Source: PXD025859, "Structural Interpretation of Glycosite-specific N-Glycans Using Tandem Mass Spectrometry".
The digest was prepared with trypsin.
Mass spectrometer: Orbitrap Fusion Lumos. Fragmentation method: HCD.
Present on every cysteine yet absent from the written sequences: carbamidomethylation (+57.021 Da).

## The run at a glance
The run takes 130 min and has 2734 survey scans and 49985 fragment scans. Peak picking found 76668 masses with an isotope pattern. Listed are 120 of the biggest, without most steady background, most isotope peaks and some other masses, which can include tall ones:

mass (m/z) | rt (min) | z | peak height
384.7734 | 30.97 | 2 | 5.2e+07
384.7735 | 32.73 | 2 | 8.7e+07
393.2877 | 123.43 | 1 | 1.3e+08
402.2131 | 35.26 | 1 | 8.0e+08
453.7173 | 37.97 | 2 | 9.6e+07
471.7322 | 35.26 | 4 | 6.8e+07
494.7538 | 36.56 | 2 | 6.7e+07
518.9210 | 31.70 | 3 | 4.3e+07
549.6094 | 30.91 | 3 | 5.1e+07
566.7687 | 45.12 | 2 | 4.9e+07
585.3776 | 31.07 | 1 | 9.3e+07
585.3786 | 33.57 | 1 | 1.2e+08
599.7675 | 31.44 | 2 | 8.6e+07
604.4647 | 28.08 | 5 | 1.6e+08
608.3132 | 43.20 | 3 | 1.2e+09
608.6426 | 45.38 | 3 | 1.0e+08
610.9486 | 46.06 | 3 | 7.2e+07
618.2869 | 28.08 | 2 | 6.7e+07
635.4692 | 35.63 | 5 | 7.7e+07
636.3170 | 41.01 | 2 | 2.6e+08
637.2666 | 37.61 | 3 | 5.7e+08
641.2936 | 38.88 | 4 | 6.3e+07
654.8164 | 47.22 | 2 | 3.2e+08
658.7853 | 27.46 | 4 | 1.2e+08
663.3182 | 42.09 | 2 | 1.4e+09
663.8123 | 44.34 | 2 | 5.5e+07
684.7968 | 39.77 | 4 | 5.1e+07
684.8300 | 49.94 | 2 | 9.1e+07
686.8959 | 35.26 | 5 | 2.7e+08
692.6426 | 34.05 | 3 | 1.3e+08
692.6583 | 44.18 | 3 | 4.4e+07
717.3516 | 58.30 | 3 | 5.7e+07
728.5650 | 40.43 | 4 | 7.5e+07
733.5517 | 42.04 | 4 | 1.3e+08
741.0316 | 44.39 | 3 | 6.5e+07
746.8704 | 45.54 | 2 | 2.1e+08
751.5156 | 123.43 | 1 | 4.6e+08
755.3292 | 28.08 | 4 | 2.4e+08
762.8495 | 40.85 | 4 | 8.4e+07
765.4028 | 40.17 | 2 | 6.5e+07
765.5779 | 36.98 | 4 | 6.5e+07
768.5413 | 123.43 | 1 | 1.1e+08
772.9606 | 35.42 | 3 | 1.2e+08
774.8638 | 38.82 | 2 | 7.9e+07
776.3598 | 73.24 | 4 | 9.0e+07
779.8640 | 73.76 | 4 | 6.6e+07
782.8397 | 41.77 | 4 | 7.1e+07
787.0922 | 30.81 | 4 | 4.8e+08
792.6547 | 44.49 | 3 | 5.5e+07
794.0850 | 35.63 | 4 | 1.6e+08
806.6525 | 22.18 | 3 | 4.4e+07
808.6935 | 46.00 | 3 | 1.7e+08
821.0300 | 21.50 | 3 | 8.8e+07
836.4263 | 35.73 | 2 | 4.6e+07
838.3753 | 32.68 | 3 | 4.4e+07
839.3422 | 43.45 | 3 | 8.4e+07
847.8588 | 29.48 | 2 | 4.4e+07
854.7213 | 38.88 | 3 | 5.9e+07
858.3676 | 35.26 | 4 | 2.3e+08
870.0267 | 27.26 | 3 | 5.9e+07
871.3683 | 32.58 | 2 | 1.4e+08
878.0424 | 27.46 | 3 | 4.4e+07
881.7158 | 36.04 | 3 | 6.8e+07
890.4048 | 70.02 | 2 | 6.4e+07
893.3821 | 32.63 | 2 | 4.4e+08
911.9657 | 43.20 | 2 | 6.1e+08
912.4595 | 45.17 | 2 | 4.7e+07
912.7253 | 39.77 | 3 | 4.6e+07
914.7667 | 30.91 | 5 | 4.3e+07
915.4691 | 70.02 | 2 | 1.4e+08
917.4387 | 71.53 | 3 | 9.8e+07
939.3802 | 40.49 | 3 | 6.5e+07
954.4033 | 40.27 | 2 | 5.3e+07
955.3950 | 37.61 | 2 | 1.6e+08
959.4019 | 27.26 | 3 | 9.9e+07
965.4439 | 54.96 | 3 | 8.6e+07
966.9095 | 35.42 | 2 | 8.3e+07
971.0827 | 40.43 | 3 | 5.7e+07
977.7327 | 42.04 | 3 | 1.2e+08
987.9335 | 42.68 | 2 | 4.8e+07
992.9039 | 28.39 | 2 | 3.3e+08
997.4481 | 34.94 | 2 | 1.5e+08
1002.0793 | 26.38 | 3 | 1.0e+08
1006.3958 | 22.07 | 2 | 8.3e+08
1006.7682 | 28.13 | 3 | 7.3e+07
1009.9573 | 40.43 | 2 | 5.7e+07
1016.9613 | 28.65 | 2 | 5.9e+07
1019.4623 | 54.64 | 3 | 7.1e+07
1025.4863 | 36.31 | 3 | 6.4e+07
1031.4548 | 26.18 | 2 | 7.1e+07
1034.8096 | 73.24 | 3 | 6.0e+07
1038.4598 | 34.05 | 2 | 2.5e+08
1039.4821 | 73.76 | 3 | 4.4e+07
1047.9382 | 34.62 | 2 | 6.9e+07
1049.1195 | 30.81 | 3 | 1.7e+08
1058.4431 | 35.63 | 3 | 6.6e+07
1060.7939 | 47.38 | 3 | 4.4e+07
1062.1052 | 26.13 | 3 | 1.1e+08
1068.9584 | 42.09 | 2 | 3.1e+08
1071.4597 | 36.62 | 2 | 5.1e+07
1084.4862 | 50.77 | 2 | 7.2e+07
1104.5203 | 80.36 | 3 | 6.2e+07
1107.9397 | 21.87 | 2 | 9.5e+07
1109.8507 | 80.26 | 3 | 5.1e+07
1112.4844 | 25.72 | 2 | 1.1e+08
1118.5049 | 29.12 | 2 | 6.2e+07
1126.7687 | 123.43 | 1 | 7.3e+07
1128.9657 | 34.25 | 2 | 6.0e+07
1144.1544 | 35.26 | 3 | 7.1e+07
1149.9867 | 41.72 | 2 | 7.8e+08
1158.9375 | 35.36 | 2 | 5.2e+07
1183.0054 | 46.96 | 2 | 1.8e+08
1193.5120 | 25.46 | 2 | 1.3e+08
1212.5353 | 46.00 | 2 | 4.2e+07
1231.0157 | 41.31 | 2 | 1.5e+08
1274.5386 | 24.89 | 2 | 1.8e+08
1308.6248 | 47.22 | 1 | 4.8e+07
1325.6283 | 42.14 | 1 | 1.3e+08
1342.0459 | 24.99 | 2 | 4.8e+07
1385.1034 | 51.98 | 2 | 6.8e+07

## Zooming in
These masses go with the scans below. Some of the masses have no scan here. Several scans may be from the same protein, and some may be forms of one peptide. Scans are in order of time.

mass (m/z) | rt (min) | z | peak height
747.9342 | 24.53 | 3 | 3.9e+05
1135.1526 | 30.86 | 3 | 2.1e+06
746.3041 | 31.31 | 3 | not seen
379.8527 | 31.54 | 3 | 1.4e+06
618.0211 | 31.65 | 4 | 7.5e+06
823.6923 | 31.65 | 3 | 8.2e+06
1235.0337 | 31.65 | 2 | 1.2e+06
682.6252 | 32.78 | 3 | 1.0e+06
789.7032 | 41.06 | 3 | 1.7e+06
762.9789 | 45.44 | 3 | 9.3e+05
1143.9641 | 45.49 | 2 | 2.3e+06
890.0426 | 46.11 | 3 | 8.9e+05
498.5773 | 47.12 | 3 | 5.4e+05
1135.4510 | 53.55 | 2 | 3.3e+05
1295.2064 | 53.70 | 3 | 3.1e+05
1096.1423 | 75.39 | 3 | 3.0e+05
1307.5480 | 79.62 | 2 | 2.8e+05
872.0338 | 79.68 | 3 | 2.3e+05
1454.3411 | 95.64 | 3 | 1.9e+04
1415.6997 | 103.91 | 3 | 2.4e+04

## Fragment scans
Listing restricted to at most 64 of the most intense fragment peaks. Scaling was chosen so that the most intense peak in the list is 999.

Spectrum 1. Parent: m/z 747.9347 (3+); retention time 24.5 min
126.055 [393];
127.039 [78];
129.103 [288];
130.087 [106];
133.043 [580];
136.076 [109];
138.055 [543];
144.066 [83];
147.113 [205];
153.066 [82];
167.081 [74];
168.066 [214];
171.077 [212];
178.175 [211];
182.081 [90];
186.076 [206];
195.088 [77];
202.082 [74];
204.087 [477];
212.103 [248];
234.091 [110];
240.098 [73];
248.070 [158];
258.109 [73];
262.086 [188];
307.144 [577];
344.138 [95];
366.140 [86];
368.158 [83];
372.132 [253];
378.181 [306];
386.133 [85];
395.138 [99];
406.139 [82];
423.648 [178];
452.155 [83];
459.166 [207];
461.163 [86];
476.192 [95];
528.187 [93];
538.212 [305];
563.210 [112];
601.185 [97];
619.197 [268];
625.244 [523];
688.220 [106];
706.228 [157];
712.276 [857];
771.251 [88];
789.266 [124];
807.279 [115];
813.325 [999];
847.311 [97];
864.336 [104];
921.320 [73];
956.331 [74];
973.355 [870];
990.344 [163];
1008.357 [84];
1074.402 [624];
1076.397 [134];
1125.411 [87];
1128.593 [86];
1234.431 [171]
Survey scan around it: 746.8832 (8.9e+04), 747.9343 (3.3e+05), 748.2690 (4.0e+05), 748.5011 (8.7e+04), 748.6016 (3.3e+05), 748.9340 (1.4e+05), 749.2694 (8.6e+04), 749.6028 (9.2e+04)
Assignment: (+42.01)-MDLSCSCATGGSCTCASSCK (strong)
Assigned peaks:
y1-H2O: 129.103
y1-NH3: 130.087
immonium C(cam): 133.043
y1: 147.113
internal GGS: 202.082
y2: 307.144
internal GSCT: 406.139
y6: 712.276
y7: 813.325
y8-NH3: 956.331
y8: 973.355
b10: 1125.411

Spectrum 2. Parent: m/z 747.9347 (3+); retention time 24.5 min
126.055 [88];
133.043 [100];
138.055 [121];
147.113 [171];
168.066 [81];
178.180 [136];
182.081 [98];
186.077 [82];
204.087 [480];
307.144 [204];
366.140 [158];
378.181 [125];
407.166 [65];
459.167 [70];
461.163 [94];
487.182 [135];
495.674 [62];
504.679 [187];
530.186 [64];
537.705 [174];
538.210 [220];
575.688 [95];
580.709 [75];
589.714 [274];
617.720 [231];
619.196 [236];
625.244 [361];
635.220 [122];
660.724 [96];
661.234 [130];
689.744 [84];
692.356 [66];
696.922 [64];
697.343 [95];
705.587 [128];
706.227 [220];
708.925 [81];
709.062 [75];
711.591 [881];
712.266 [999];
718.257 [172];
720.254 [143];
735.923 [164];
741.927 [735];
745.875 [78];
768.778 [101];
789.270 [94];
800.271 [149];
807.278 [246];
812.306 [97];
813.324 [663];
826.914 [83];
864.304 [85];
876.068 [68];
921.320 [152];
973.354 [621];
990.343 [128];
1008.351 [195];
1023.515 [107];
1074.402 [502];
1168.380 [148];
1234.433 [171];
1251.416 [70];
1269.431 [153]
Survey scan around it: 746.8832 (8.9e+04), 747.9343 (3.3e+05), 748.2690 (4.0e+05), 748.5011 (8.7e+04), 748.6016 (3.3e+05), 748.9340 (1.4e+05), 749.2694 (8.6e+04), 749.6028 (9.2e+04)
The same precursor as scan 1 and at about the same time. The peaks in common include that scan's y1, y2, y7 and y8.
Assignment: (+42.01)-MDLSCSCATGGSCTCASSCK (strong)
Assigned peaks:
immonium C(cam): 133.043
y1: 147.113
y2: 307.144
y7++: 407.166
y8++: 487.182
b6-H2O: 718.257
y7: 813.324
y8: 973.354

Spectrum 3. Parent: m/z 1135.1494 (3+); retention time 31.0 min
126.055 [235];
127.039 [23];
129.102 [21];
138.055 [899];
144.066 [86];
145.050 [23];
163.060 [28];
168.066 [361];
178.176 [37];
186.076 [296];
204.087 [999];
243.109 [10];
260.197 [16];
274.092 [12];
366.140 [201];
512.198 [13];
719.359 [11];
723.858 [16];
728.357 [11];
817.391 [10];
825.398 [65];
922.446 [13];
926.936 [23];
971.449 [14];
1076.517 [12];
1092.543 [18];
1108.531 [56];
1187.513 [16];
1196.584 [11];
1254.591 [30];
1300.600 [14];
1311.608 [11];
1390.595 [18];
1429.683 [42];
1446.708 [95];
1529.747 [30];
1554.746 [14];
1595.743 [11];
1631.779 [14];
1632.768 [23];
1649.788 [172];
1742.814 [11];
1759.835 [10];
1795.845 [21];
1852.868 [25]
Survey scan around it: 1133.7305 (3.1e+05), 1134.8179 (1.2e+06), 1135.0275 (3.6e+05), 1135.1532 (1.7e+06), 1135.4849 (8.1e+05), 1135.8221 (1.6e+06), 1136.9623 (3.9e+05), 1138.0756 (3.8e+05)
Assignment: NQKDEINETDLK with an N-glycan of about 1956 Da, composition not settled, taking the precursor as the M+1 isotope peak (strong)
Assigned peaks:
y1-H2O: 129.102
ox HexNAc fragment: 138.055
ox HexNAc fragment: 144.066
ox HexNAc-2H2O: 168.066
ox HexNAc-H2O: 186.076
ox HexNAc: 204.087
b2: 243.109
y2: 260.197
ox HexHexNAc: 366.140
ox HexHexNAcFuc: 512.198
y6: 719.359
Y0++: 723.858
b6: 728.357
Y1++: 825.398
Y2++: 926.936
b8: 971.449
y9: 1076.517
b10: 1187.513
b11: 1300.600
Y0: 1446.708
Y1: 1649.788
Y1+Fuc: 1795.845
Y2: 1852.868

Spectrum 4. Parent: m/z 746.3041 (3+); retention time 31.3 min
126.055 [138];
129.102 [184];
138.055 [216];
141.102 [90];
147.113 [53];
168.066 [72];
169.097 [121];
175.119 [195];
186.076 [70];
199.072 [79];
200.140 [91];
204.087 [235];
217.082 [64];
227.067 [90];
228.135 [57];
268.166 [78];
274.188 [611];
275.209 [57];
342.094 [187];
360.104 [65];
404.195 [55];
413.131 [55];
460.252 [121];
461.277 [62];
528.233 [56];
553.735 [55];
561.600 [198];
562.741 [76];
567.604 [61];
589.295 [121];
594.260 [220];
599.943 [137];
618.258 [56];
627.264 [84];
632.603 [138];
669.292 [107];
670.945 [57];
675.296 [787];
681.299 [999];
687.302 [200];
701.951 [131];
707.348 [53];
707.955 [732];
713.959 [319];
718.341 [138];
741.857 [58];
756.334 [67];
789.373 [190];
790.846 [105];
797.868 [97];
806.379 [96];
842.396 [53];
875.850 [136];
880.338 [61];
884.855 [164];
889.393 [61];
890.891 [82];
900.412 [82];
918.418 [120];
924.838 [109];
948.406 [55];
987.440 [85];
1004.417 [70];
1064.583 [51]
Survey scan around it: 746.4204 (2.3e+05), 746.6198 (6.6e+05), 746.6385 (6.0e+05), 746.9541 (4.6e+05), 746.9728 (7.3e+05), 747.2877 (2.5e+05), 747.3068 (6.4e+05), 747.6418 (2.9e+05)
Assignment: PAVIHECAEEDDS(+79.97)ENGEKK (weak)
Assigned peaks:
y1-H2O: 129.102
a2: 141.102
y1: 147.113
b2: 169.097
b3: 268.166
y2: 275.209
b7++: 404.195
y4: 461.277
y18+++: 713.959
b7-H2O: 789.373

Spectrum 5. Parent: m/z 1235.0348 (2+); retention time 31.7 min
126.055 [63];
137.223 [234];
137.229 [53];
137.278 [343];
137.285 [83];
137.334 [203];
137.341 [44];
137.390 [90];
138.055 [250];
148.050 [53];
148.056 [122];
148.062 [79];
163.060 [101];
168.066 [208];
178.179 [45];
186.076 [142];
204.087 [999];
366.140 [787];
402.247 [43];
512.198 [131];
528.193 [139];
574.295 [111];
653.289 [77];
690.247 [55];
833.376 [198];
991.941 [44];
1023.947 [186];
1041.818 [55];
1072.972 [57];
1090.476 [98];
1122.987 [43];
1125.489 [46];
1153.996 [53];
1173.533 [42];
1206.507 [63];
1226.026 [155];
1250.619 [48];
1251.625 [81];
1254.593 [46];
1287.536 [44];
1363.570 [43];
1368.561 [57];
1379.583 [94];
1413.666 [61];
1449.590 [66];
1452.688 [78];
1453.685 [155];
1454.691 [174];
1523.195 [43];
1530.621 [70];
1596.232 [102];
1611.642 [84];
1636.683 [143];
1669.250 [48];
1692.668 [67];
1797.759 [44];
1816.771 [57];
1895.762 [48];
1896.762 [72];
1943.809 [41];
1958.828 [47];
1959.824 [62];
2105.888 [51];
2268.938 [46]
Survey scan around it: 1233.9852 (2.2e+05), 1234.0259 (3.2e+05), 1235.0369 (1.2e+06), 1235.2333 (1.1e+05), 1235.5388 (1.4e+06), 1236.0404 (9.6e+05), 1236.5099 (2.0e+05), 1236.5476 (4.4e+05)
Assignment: SHLAEDSQTHSADAADGSDGDLNR (strong)
Assigned peaks:
y3: 402.247
y5: 574.295
b6: 653.289
y8: 833.376
y11: 1090.476
y22++: 1122.987
precursor-H2O++: 1226.026
y14: 1363.570
b13: 1379.583
b16: 1636.683
y18: 1816.771
b19: 1895.762
b19 isotope: 1896.762

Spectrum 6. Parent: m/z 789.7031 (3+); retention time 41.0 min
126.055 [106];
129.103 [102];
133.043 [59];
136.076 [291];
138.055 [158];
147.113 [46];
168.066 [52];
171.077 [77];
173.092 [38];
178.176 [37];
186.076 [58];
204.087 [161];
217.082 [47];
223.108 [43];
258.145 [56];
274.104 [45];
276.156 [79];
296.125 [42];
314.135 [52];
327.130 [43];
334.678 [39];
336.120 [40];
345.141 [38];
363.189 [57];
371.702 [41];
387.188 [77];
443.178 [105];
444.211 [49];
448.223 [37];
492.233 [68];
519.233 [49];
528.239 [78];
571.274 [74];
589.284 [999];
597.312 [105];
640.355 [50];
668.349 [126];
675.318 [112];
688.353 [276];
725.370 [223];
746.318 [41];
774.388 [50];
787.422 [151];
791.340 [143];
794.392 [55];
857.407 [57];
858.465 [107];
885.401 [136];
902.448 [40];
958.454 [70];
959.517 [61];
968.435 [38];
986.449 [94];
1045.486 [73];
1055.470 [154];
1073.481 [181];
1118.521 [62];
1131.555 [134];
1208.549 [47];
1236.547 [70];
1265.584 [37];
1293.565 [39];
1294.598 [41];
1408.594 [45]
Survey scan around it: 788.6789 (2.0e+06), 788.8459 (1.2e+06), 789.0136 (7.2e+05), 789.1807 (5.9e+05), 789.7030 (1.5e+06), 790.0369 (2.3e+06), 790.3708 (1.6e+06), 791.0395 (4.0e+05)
Assignment: RPGASQAGCTSYGDTAVVPSEEK (very strong)
Assigned peaks:
y1-H2O: 129.103
immonium C(cam): 133.043
immonium Y: 136.076
y1: 147.113
internal TA: 173.092
internal DT: 217.082
y2-H2O: 258.145
internal GDT: 274.104
y2: 276.156
internal PSE-H2O: 296.125
internal PSE: 314.135
b7++: 334.678
internal YGD: 336.120
internal GDTA: 345.141
b8++: 363.189
y3-H2O: 387.188
internal PSEE: 443.178
y4: 492.233
b11-H2O++: 528.239
y5-H2O: 571.274
y5: 589.284
b6: 597.312
a7: 640.355
b7: 668.349
y6: 688.353
b8: 725.370
b15-H2O++: 746.318
y7: 787.422
a9: 857.407
y8: 858.465
b9: 885.401
a10: 958.454
b10-H2O: 968.435
b10: 986.449
a11: 1045.486
b11-H2O: 1055.470
b11: 1073.481
y11: 1131.555
a12: 1208.549
b12: 1236.547
b13: 1293.565
b14: 1408.594

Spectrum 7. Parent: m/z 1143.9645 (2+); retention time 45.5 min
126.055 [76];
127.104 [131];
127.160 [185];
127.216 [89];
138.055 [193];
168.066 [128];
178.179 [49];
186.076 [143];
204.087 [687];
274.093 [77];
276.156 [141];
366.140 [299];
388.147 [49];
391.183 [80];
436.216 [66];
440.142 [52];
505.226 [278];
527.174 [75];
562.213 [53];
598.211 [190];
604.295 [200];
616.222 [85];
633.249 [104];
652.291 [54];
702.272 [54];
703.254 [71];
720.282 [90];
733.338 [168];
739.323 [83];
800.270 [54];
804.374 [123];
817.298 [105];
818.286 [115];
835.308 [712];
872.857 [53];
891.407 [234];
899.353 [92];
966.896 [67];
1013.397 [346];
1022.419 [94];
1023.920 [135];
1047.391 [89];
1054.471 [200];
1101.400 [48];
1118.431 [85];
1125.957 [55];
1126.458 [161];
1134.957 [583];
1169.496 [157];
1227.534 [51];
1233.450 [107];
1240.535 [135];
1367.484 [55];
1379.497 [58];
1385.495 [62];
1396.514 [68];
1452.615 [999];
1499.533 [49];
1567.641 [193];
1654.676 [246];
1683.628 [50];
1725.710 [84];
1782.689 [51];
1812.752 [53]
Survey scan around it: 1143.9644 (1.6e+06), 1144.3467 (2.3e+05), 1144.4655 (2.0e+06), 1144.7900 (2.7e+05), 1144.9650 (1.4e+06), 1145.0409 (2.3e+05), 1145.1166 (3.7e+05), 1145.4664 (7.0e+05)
Assignment: QDGSSSASDPDADYSAEVNDEK (very strong)
Assigned peaks:
y2: 276.156
b4: 388.147
y3: 391.183
y4: 505.226
b6: 562.213
y5: 604.295
b7-NH3: 616.222
b7: 633.249
b8-H2O: 702.272
b8-NH3: 703.254
b8: 720.282
y6: 733.338
y7: 804.374
b9-H2O: 817.298
b9-NH3: 818.286
b9: 835.308
y8: 891.407
y20++: 1022.419
b11: 1047.391
y9: 1054.471
b12-NH3: 1101.400
b12: 1118.431
precursor-H2O++: 1134.957
y10: 1169.496
b13: 1233.450
y11: 1240.535
b14-NH3: 1379.497
b14: 1396.514
y13: 1452.615
y14: 1567.641
y15: 1654.676
b17: 1683.628
y16: 1725.710
b18: 1782.689
y17: 1812.752
Likely co-fragmented peptide: SESDYSDGDNDSINSTSNSNDTINCSSESSSR [z=3] - y4 436.216, y6 652.291, y7 739.323, y8 899.353, y9 1013.397, y11 1227.534, b13 1385.495

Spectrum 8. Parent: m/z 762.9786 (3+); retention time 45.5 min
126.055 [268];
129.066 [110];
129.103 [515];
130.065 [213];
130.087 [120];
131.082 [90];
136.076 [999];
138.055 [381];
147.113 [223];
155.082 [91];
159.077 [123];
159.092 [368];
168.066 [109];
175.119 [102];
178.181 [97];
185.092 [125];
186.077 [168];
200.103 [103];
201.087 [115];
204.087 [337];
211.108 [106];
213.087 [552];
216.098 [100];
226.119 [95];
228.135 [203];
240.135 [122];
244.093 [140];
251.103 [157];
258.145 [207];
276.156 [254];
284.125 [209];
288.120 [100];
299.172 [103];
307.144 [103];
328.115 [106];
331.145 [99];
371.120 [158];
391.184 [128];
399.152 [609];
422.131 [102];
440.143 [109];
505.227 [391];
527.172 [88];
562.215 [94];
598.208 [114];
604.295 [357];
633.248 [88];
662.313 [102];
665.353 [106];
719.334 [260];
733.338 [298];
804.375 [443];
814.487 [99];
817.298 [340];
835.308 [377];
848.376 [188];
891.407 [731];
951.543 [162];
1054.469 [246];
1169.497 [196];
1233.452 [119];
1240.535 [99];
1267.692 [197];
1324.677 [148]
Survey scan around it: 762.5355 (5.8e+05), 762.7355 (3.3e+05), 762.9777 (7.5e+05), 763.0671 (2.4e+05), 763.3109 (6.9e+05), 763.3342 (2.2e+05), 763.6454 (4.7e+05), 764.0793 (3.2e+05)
Same neutral mass as scan 7, at another charge and at about the same time. Shared peaks include that scan's y4, y5, y6, y7, y8, y9, y10 and y11.
Assignment: QDGSSSASDPDADYSAEVNDEK (very strong)
Assigned peaks:
y1-H2O: 129.103
y1-NH3: 130.087
internal SA-CO: 131.082
immonium Y: 136.076
y1: 147.113
internal SA: 159.077
internal DP-CO: 185.092
internal AE: 201.087
internal DP: 213.087
a2: 216.098
b2: 244.093
internal YS: 251.103
y2-H2O: 258.145
y2: 276.156
internal PDA: 284.125
internal SAE: 288.120
internal DPD: 328.115
b4-NH3: 371.120
y3: 391.184
internal DPDA: 399.152
y4: 505.227
b6: 562.215
y5: 604.295
b7: 633.248
y6: 733.338
y7: 804.375
b9-H2O: 817.298
b9: 835.308
y8: 891.407
y9: 1054.469
y10: 1169.497
b13: 1233.452
y11: 1240.535

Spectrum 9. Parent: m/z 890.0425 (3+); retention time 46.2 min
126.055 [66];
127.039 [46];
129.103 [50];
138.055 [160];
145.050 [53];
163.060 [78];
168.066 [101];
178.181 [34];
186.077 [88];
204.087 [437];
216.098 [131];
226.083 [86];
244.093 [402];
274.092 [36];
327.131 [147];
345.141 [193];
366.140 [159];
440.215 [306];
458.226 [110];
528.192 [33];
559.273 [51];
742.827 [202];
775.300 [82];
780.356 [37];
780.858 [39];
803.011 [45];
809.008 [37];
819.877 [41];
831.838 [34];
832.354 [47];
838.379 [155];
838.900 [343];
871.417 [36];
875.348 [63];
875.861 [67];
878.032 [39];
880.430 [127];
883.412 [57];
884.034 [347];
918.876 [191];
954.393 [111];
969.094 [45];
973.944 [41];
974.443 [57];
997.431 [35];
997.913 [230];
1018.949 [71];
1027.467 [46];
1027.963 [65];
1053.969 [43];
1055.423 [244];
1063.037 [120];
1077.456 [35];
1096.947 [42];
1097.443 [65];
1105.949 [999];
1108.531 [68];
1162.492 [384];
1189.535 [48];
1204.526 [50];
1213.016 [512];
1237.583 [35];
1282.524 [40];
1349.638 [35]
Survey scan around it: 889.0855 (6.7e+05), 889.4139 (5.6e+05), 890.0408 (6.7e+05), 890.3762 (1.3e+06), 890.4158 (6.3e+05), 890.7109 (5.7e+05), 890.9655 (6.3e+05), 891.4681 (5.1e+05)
Assignment: NETITDSASSIANSHDENASDSSCR (strong)
Assigned peaks:
a2: 216.098
b2-H2O: 226.083
b2: 244.093
b3-H2O: 327.131
b3: 345.141
b4-H2O: 440.215
b4: 458.226
b5: 559.273
y14++: 775.300
y23+++: 809.008
y15++: 831.838
precursor-H2O+++: 884.034
y17++: 918.876
y18++: 954.393
y19++: 997.913
y20++: 1055.423
y21-H2O++: 1096.947
y21-NH3++: 1097.443
y21++: 1105.949
y22++: 1162.492
y23++: 1213.016

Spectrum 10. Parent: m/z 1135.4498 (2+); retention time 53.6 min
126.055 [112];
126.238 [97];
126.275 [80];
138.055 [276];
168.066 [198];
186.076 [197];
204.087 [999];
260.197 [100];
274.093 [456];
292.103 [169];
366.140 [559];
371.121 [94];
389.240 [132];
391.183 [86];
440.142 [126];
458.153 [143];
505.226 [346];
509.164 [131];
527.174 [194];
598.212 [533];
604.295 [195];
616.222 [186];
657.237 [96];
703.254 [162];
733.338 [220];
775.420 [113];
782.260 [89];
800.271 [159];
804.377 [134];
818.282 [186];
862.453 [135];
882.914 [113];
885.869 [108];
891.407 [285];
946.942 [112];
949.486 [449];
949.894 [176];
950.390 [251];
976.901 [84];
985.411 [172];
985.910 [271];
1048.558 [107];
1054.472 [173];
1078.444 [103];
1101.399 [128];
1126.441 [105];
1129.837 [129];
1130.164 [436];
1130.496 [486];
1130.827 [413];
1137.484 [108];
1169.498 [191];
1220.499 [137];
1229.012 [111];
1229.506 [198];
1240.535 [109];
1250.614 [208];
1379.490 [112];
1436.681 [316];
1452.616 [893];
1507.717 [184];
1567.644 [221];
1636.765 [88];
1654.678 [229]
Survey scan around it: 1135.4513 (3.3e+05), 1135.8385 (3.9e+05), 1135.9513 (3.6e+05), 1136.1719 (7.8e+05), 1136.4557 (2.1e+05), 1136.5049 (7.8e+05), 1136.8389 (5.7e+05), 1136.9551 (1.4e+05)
Against scan 8, this peptide measures about 17.03 Da lighter. Recurring here: scan 8's y4, y5, y6, y7, y8, y9, y10 and y11. Moved by the same mass: that scan's b7 to 616.222, b9 to 818.282.
Assignment: (-17.03)-QDGSSSASDPDADYSAEVNDEK (very strong)
Assigned peaks:
b4: 371.121
y3: 391.183
b5-H2O: 440.142
b5: 458.153
y4: 505.226
b6-H2O: 527.174
b7-H2O: 598.212
y5: 604.295
b7: 616.222
b8: 703.254
y6: 733.338
b9-H2O: 800.271
y7: 804.377
b9: 818.282
y8: 891.407
y18++: 950.390
y9: 1054.472
b12: 1101.399
precursor-H2O++: 1126.441
y10: 1169.498
y11: 1240.535
b14: 1379.490
y13: 1452.616
y14: 1567.644
y15: 1654.678
Likely co-fragmented peptide: GQDNQDSSHQESSLQQEAGEDSVSSGETVELK [z=3] - y2 260.197, y3 389.240, y7 775.420, y8 862.453, y9 949.486, y10 1048.558, y12 1250.614, y14 1436.681, y15 1507.717, y16 1636.765

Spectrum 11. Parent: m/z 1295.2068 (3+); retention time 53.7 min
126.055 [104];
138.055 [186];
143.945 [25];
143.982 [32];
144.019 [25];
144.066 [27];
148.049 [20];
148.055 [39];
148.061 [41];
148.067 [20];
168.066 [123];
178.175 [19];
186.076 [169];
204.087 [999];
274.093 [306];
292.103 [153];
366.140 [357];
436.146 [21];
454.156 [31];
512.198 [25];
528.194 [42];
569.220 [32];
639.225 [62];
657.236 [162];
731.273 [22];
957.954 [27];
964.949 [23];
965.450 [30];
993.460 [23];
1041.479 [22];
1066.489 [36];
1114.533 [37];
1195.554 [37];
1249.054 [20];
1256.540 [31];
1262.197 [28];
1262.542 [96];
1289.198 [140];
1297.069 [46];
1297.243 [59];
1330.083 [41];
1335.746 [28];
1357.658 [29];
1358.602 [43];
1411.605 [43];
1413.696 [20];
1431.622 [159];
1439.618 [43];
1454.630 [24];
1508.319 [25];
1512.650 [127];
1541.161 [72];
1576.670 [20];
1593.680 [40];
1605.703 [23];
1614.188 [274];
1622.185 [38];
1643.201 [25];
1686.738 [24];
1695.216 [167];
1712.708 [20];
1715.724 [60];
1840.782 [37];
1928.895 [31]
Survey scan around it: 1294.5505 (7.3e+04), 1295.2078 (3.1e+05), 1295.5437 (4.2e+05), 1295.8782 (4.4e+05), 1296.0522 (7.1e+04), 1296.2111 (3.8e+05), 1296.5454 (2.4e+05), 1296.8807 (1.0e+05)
Assignment: ETTQPETCDGHGCETVS(+79.97)PSNSATPVSLGVQS(+79.97)PEHK (very weak) / ETTQPETCDGHGCET(+79.97)VSPSNSATPVSLGVQS(+79.97)PEHK (very weak)
Assigned peaks (first sequence):
y18++: 957.954
precursor-H3PO4+++: 1262.542
precursor-H2O+++: 1289.198
y12: 1357.658
y26++: 1411.605
y31++: 1712.708

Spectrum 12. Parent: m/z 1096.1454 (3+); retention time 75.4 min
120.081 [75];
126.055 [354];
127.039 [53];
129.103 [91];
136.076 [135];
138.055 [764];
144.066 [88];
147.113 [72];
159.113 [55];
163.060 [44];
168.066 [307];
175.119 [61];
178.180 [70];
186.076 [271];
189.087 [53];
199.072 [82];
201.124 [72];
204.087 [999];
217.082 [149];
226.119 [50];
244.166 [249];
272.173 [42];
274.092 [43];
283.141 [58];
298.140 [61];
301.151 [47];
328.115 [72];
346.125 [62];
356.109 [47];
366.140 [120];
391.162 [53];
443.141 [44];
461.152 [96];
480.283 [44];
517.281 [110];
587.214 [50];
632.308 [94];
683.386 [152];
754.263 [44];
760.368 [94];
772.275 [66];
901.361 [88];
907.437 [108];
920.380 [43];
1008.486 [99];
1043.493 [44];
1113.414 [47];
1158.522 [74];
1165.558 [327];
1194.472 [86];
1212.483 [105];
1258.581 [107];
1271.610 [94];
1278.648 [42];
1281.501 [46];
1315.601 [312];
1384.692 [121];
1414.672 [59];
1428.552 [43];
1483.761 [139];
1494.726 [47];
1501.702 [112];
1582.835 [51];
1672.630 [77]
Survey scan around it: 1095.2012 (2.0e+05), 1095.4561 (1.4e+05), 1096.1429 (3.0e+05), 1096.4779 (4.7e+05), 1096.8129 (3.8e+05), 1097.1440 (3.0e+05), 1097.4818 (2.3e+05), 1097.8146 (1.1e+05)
Assignment: ESESSDHPPM(+15.99)VSEEDISVGYSTFQDCLPK (very strong)
Assigned peaks:
immonium F: 120.081
y1-H2O: 129.103
immonium Y: 136.076
y1: 147.113
a2: 189.087
b2-H2O: 199.072
b2: 217.082
y2: 244.166
b3-H2O: 328.115
b3: 346.125
internal FQD: 391.162
internal SEED: 461.152
y4: 517.281
y5: 632.308
b7-H2O: 754.263
y6: 760.368
b7: 772.275
y7: 907.437
y8: 1008.486
b10: 1113.414
b11-H2O: 1194.472
b11: 1212.483
y10: 1258.581
b12-H2O: 1281.501
y11: 1315.601
y12: 1414.672
b13: 1428.552
y13: 1501.702
b15: 1672.630

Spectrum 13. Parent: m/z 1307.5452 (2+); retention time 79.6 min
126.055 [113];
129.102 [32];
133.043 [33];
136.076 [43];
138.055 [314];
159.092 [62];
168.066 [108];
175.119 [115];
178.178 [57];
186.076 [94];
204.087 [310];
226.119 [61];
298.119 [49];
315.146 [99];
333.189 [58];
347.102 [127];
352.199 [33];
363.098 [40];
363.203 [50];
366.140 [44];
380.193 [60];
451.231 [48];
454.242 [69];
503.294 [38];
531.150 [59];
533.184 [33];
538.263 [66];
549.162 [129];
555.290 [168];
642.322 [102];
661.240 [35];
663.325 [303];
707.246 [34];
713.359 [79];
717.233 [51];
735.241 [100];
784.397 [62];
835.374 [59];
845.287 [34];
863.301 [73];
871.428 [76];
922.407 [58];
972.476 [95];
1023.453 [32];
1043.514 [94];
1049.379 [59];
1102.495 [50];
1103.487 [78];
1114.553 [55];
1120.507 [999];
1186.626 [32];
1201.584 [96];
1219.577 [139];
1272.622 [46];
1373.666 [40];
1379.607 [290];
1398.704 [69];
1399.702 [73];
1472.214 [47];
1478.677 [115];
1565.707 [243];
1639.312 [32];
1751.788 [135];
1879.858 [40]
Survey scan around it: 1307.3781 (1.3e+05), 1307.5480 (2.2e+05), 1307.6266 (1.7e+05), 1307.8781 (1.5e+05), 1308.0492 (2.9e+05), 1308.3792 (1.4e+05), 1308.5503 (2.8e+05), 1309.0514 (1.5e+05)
Assignment: SDCGEWQWSVCVPTSGDCGLGTR (very strong)
Assigned peaks:
immonium C(cam): 133.043
immonium W: 159.092
y1: 175.119
internal WQ: 315.146
y3: 333.189
internal CGE: 347.102
b3: 363.098
y5: 503.294
b5-H2O: 531.150
internal CGEW: 533.184
b5: 549.162
y6: 663.325
a6: 707.246
b6-H2O: 717.233
b6: 735.241
y8: 835.374
b7-H2O: 845.287
b7: 863.301
y9: 922.407
y10: 1023.453
b8: 1049.379
y11-H2O: 1102.495
y11-NH3: 1103.487
y11: 1120.507
y12: 1219.577
y13: 1379.607
y14: 1478.677
y15: 1565.707
y16: 1751.788
y17: 1879.858

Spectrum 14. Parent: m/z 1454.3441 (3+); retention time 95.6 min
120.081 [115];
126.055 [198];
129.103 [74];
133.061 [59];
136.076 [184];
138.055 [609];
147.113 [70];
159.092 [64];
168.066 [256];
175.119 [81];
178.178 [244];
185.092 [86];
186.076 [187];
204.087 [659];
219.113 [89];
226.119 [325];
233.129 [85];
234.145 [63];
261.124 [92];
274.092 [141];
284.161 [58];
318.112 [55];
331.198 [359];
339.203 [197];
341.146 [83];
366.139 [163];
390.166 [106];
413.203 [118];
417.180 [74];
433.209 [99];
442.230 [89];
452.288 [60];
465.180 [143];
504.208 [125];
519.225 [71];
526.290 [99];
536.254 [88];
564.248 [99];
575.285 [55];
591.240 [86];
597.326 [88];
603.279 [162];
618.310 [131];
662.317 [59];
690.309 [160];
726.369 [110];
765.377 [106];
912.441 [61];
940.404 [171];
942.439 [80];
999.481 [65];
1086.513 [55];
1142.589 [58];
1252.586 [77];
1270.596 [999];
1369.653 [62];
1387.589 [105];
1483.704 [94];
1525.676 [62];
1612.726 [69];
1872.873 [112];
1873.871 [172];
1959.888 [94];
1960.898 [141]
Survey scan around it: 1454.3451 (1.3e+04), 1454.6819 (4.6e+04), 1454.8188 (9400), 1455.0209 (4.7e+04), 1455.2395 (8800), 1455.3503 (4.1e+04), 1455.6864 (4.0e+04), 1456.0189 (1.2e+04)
Assignment: FAMDVPVSELAETDENSDPQIISPYENVPSSSFFSAEPSK (strong)
Assigned peaks:
immonium F: 120.081
y1-H2O: 129.103
immonium Y: 136.076
y1: 147.113
b2: 219.113
y2: 234.145
internal PVS: 284.161
internal AMD: 318.112
y3: 331.198
internal PQI: 339.203
internal DPQ: 341.146
internal PYE: 390.166
internal PVSE: 413.203
internal AMDV: 417.180
y4-H2O: 442.230
internal PQII: 452.288
b4: 465.180
internal PYEN: 504.208
internal PVSEL: 526.290
a5: 536.254
b5: 564.248
internal PVSELA: 597.326
internal PYENV: 603.279
y6: 618.310
y7: 765.377
y8: 912.441
y9: 999.481
y10: 1086.513
y12-H2O: 1252.586
y12: 1270.596
y13: 1369.653
y14: 1483.704
y17: 1872.873
y17 isotope: 1873.871
y18: 1959.888
y18 isotope: 1960.898

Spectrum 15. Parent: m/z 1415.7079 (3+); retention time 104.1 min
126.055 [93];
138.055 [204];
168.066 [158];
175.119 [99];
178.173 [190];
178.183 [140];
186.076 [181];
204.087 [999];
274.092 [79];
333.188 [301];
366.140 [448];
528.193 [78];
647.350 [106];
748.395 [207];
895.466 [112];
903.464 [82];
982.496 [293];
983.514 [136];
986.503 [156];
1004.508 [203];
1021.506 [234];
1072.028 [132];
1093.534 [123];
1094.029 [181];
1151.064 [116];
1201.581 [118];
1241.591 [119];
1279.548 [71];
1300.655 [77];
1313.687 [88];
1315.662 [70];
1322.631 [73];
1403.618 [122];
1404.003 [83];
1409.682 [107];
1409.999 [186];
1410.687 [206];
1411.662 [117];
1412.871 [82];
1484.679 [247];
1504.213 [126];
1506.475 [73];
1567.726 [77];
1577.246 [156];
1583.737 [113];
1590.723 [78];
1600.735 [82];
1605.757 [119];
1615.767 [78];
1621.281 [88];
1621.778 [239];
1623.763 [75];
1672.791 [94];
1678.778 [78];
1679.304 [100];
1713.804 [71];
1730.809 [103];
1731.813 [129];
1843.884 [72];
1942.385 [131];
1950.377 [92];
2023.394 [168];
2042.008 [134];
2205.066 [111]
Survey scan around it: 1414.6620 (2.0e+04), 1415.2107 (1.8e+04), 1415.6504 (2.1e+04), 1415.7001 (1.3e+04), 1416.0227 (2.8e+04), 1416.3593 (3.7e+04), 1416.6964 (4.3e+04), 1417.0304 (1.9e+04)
Assignment: LLCSITGGTTPAQWEDITGTTPLTFVNECVSFTTNVSAR (strong)
Assigned peaks:
y1: 175.119
y3: 333.188
y6: 647.350
y7: 748.395
y8: 895.466
b9: 903.464
y9: 982.496
b10-H2O: 986.503
b10: 1004.508
y18++: 1021.506
y19++: 1072.028
y21++: 1151.064
y22++: 1201.581
y11: 1241.591
b13: 1300.655
precursor-H2O+++: 1409.682
precursor-NH3+++: 1409.999
y13: 1484.679
y14: 1583.737
b15: 1615.767
y29++: 1621.281
y29++ isotope: 1621.778
b16: 1730.809
b16 isotope: 1731.813
b17: 1843.884
y18: 2042.008

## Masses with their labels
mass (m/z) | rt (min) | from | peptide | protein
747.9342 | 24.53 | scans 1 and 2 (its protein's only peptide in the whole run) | (+42.01)-MDLSCSCATGGSCTCASSCK | MT1DP (rests on one peptide)
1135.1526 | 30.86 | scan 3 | NQKDEINETDLK with an N-glycan of about 1956 Da, composition not settled, taking the precursor as the M+1 isotope peak | Slc3a2
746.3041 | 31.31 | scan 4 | PAVIHECAEEDDS(+79.97)ENGEKK (uncertain) | Ank2, if the peptide is right
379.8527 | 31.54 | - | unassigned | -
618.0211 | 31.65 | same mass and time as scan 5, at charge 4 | SHLAEDSQTHSADAADGSDGDLNR | Ank2
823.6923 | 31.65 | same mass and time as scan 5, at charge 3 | SHLAEDSQTHSADAADGSDGDLNR | Ank2
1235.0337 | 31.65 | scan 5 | SHLAEDSQTHSADAADGSDGDLNR | Ank2
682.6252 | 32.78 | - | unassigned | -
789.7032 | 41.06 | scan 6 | RPGASQAGCTSYGDTAVVPSEEK | Arhgap32
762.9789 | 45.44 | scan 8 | QDGSSSASDPDADYSAEVNDEK | Ank2
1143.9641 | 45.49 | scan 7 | QDGSSSASDPDADYSAEVNDEK | Ank2
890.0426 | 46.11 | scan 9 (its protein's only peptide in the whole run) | NETITDSASSIANSHDENASDSSCR | Fgd4 (rests on one peptide)
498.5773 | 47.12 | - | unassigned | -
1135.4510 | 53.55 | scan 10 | (-17.03)-QDGSSSASDPDADYSAEVNDEK | Ank2
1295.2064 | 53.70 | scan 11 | ETTQPETCDGHGCETVS(+79.97)PSNSATPVSLGVQS(+79.97)PEHK (only a guess) | Ank2, if the peptide is right
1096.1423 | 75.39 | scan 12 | ESESSDHPPM(+15.99)VSEEDISVGYSTFQDCLPK | Ank2
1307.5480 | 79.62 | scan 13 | SDCGEWQWSVCVPTSGDCGLGTR | Ptn
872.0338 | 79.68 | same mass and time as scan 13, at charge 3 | SDCGEWQWSVCVPTSGDCGLGTR | Ptn
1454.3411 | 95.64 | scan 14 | FAMDVPVSELAETDENSDPQIISPYENVPSSSFFSAEPSK | Ank2
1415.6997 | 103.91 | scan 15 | LLCSITGGTTPAQWEDITGTTPLTFVNECVSFTTNVSAR | Ank2

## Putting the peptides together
- Scans 5, 7, 8, 10, 12, 14 and 15: 5 peptides of Ankyrin-2 (Ank2, Q8C8R3). These scans cover residues 1227-1265, 2576-2597, 2701-2724, 2861-2900 and 3653-3681 of its 3898 residues. Scans 4 and 11 may belong here too.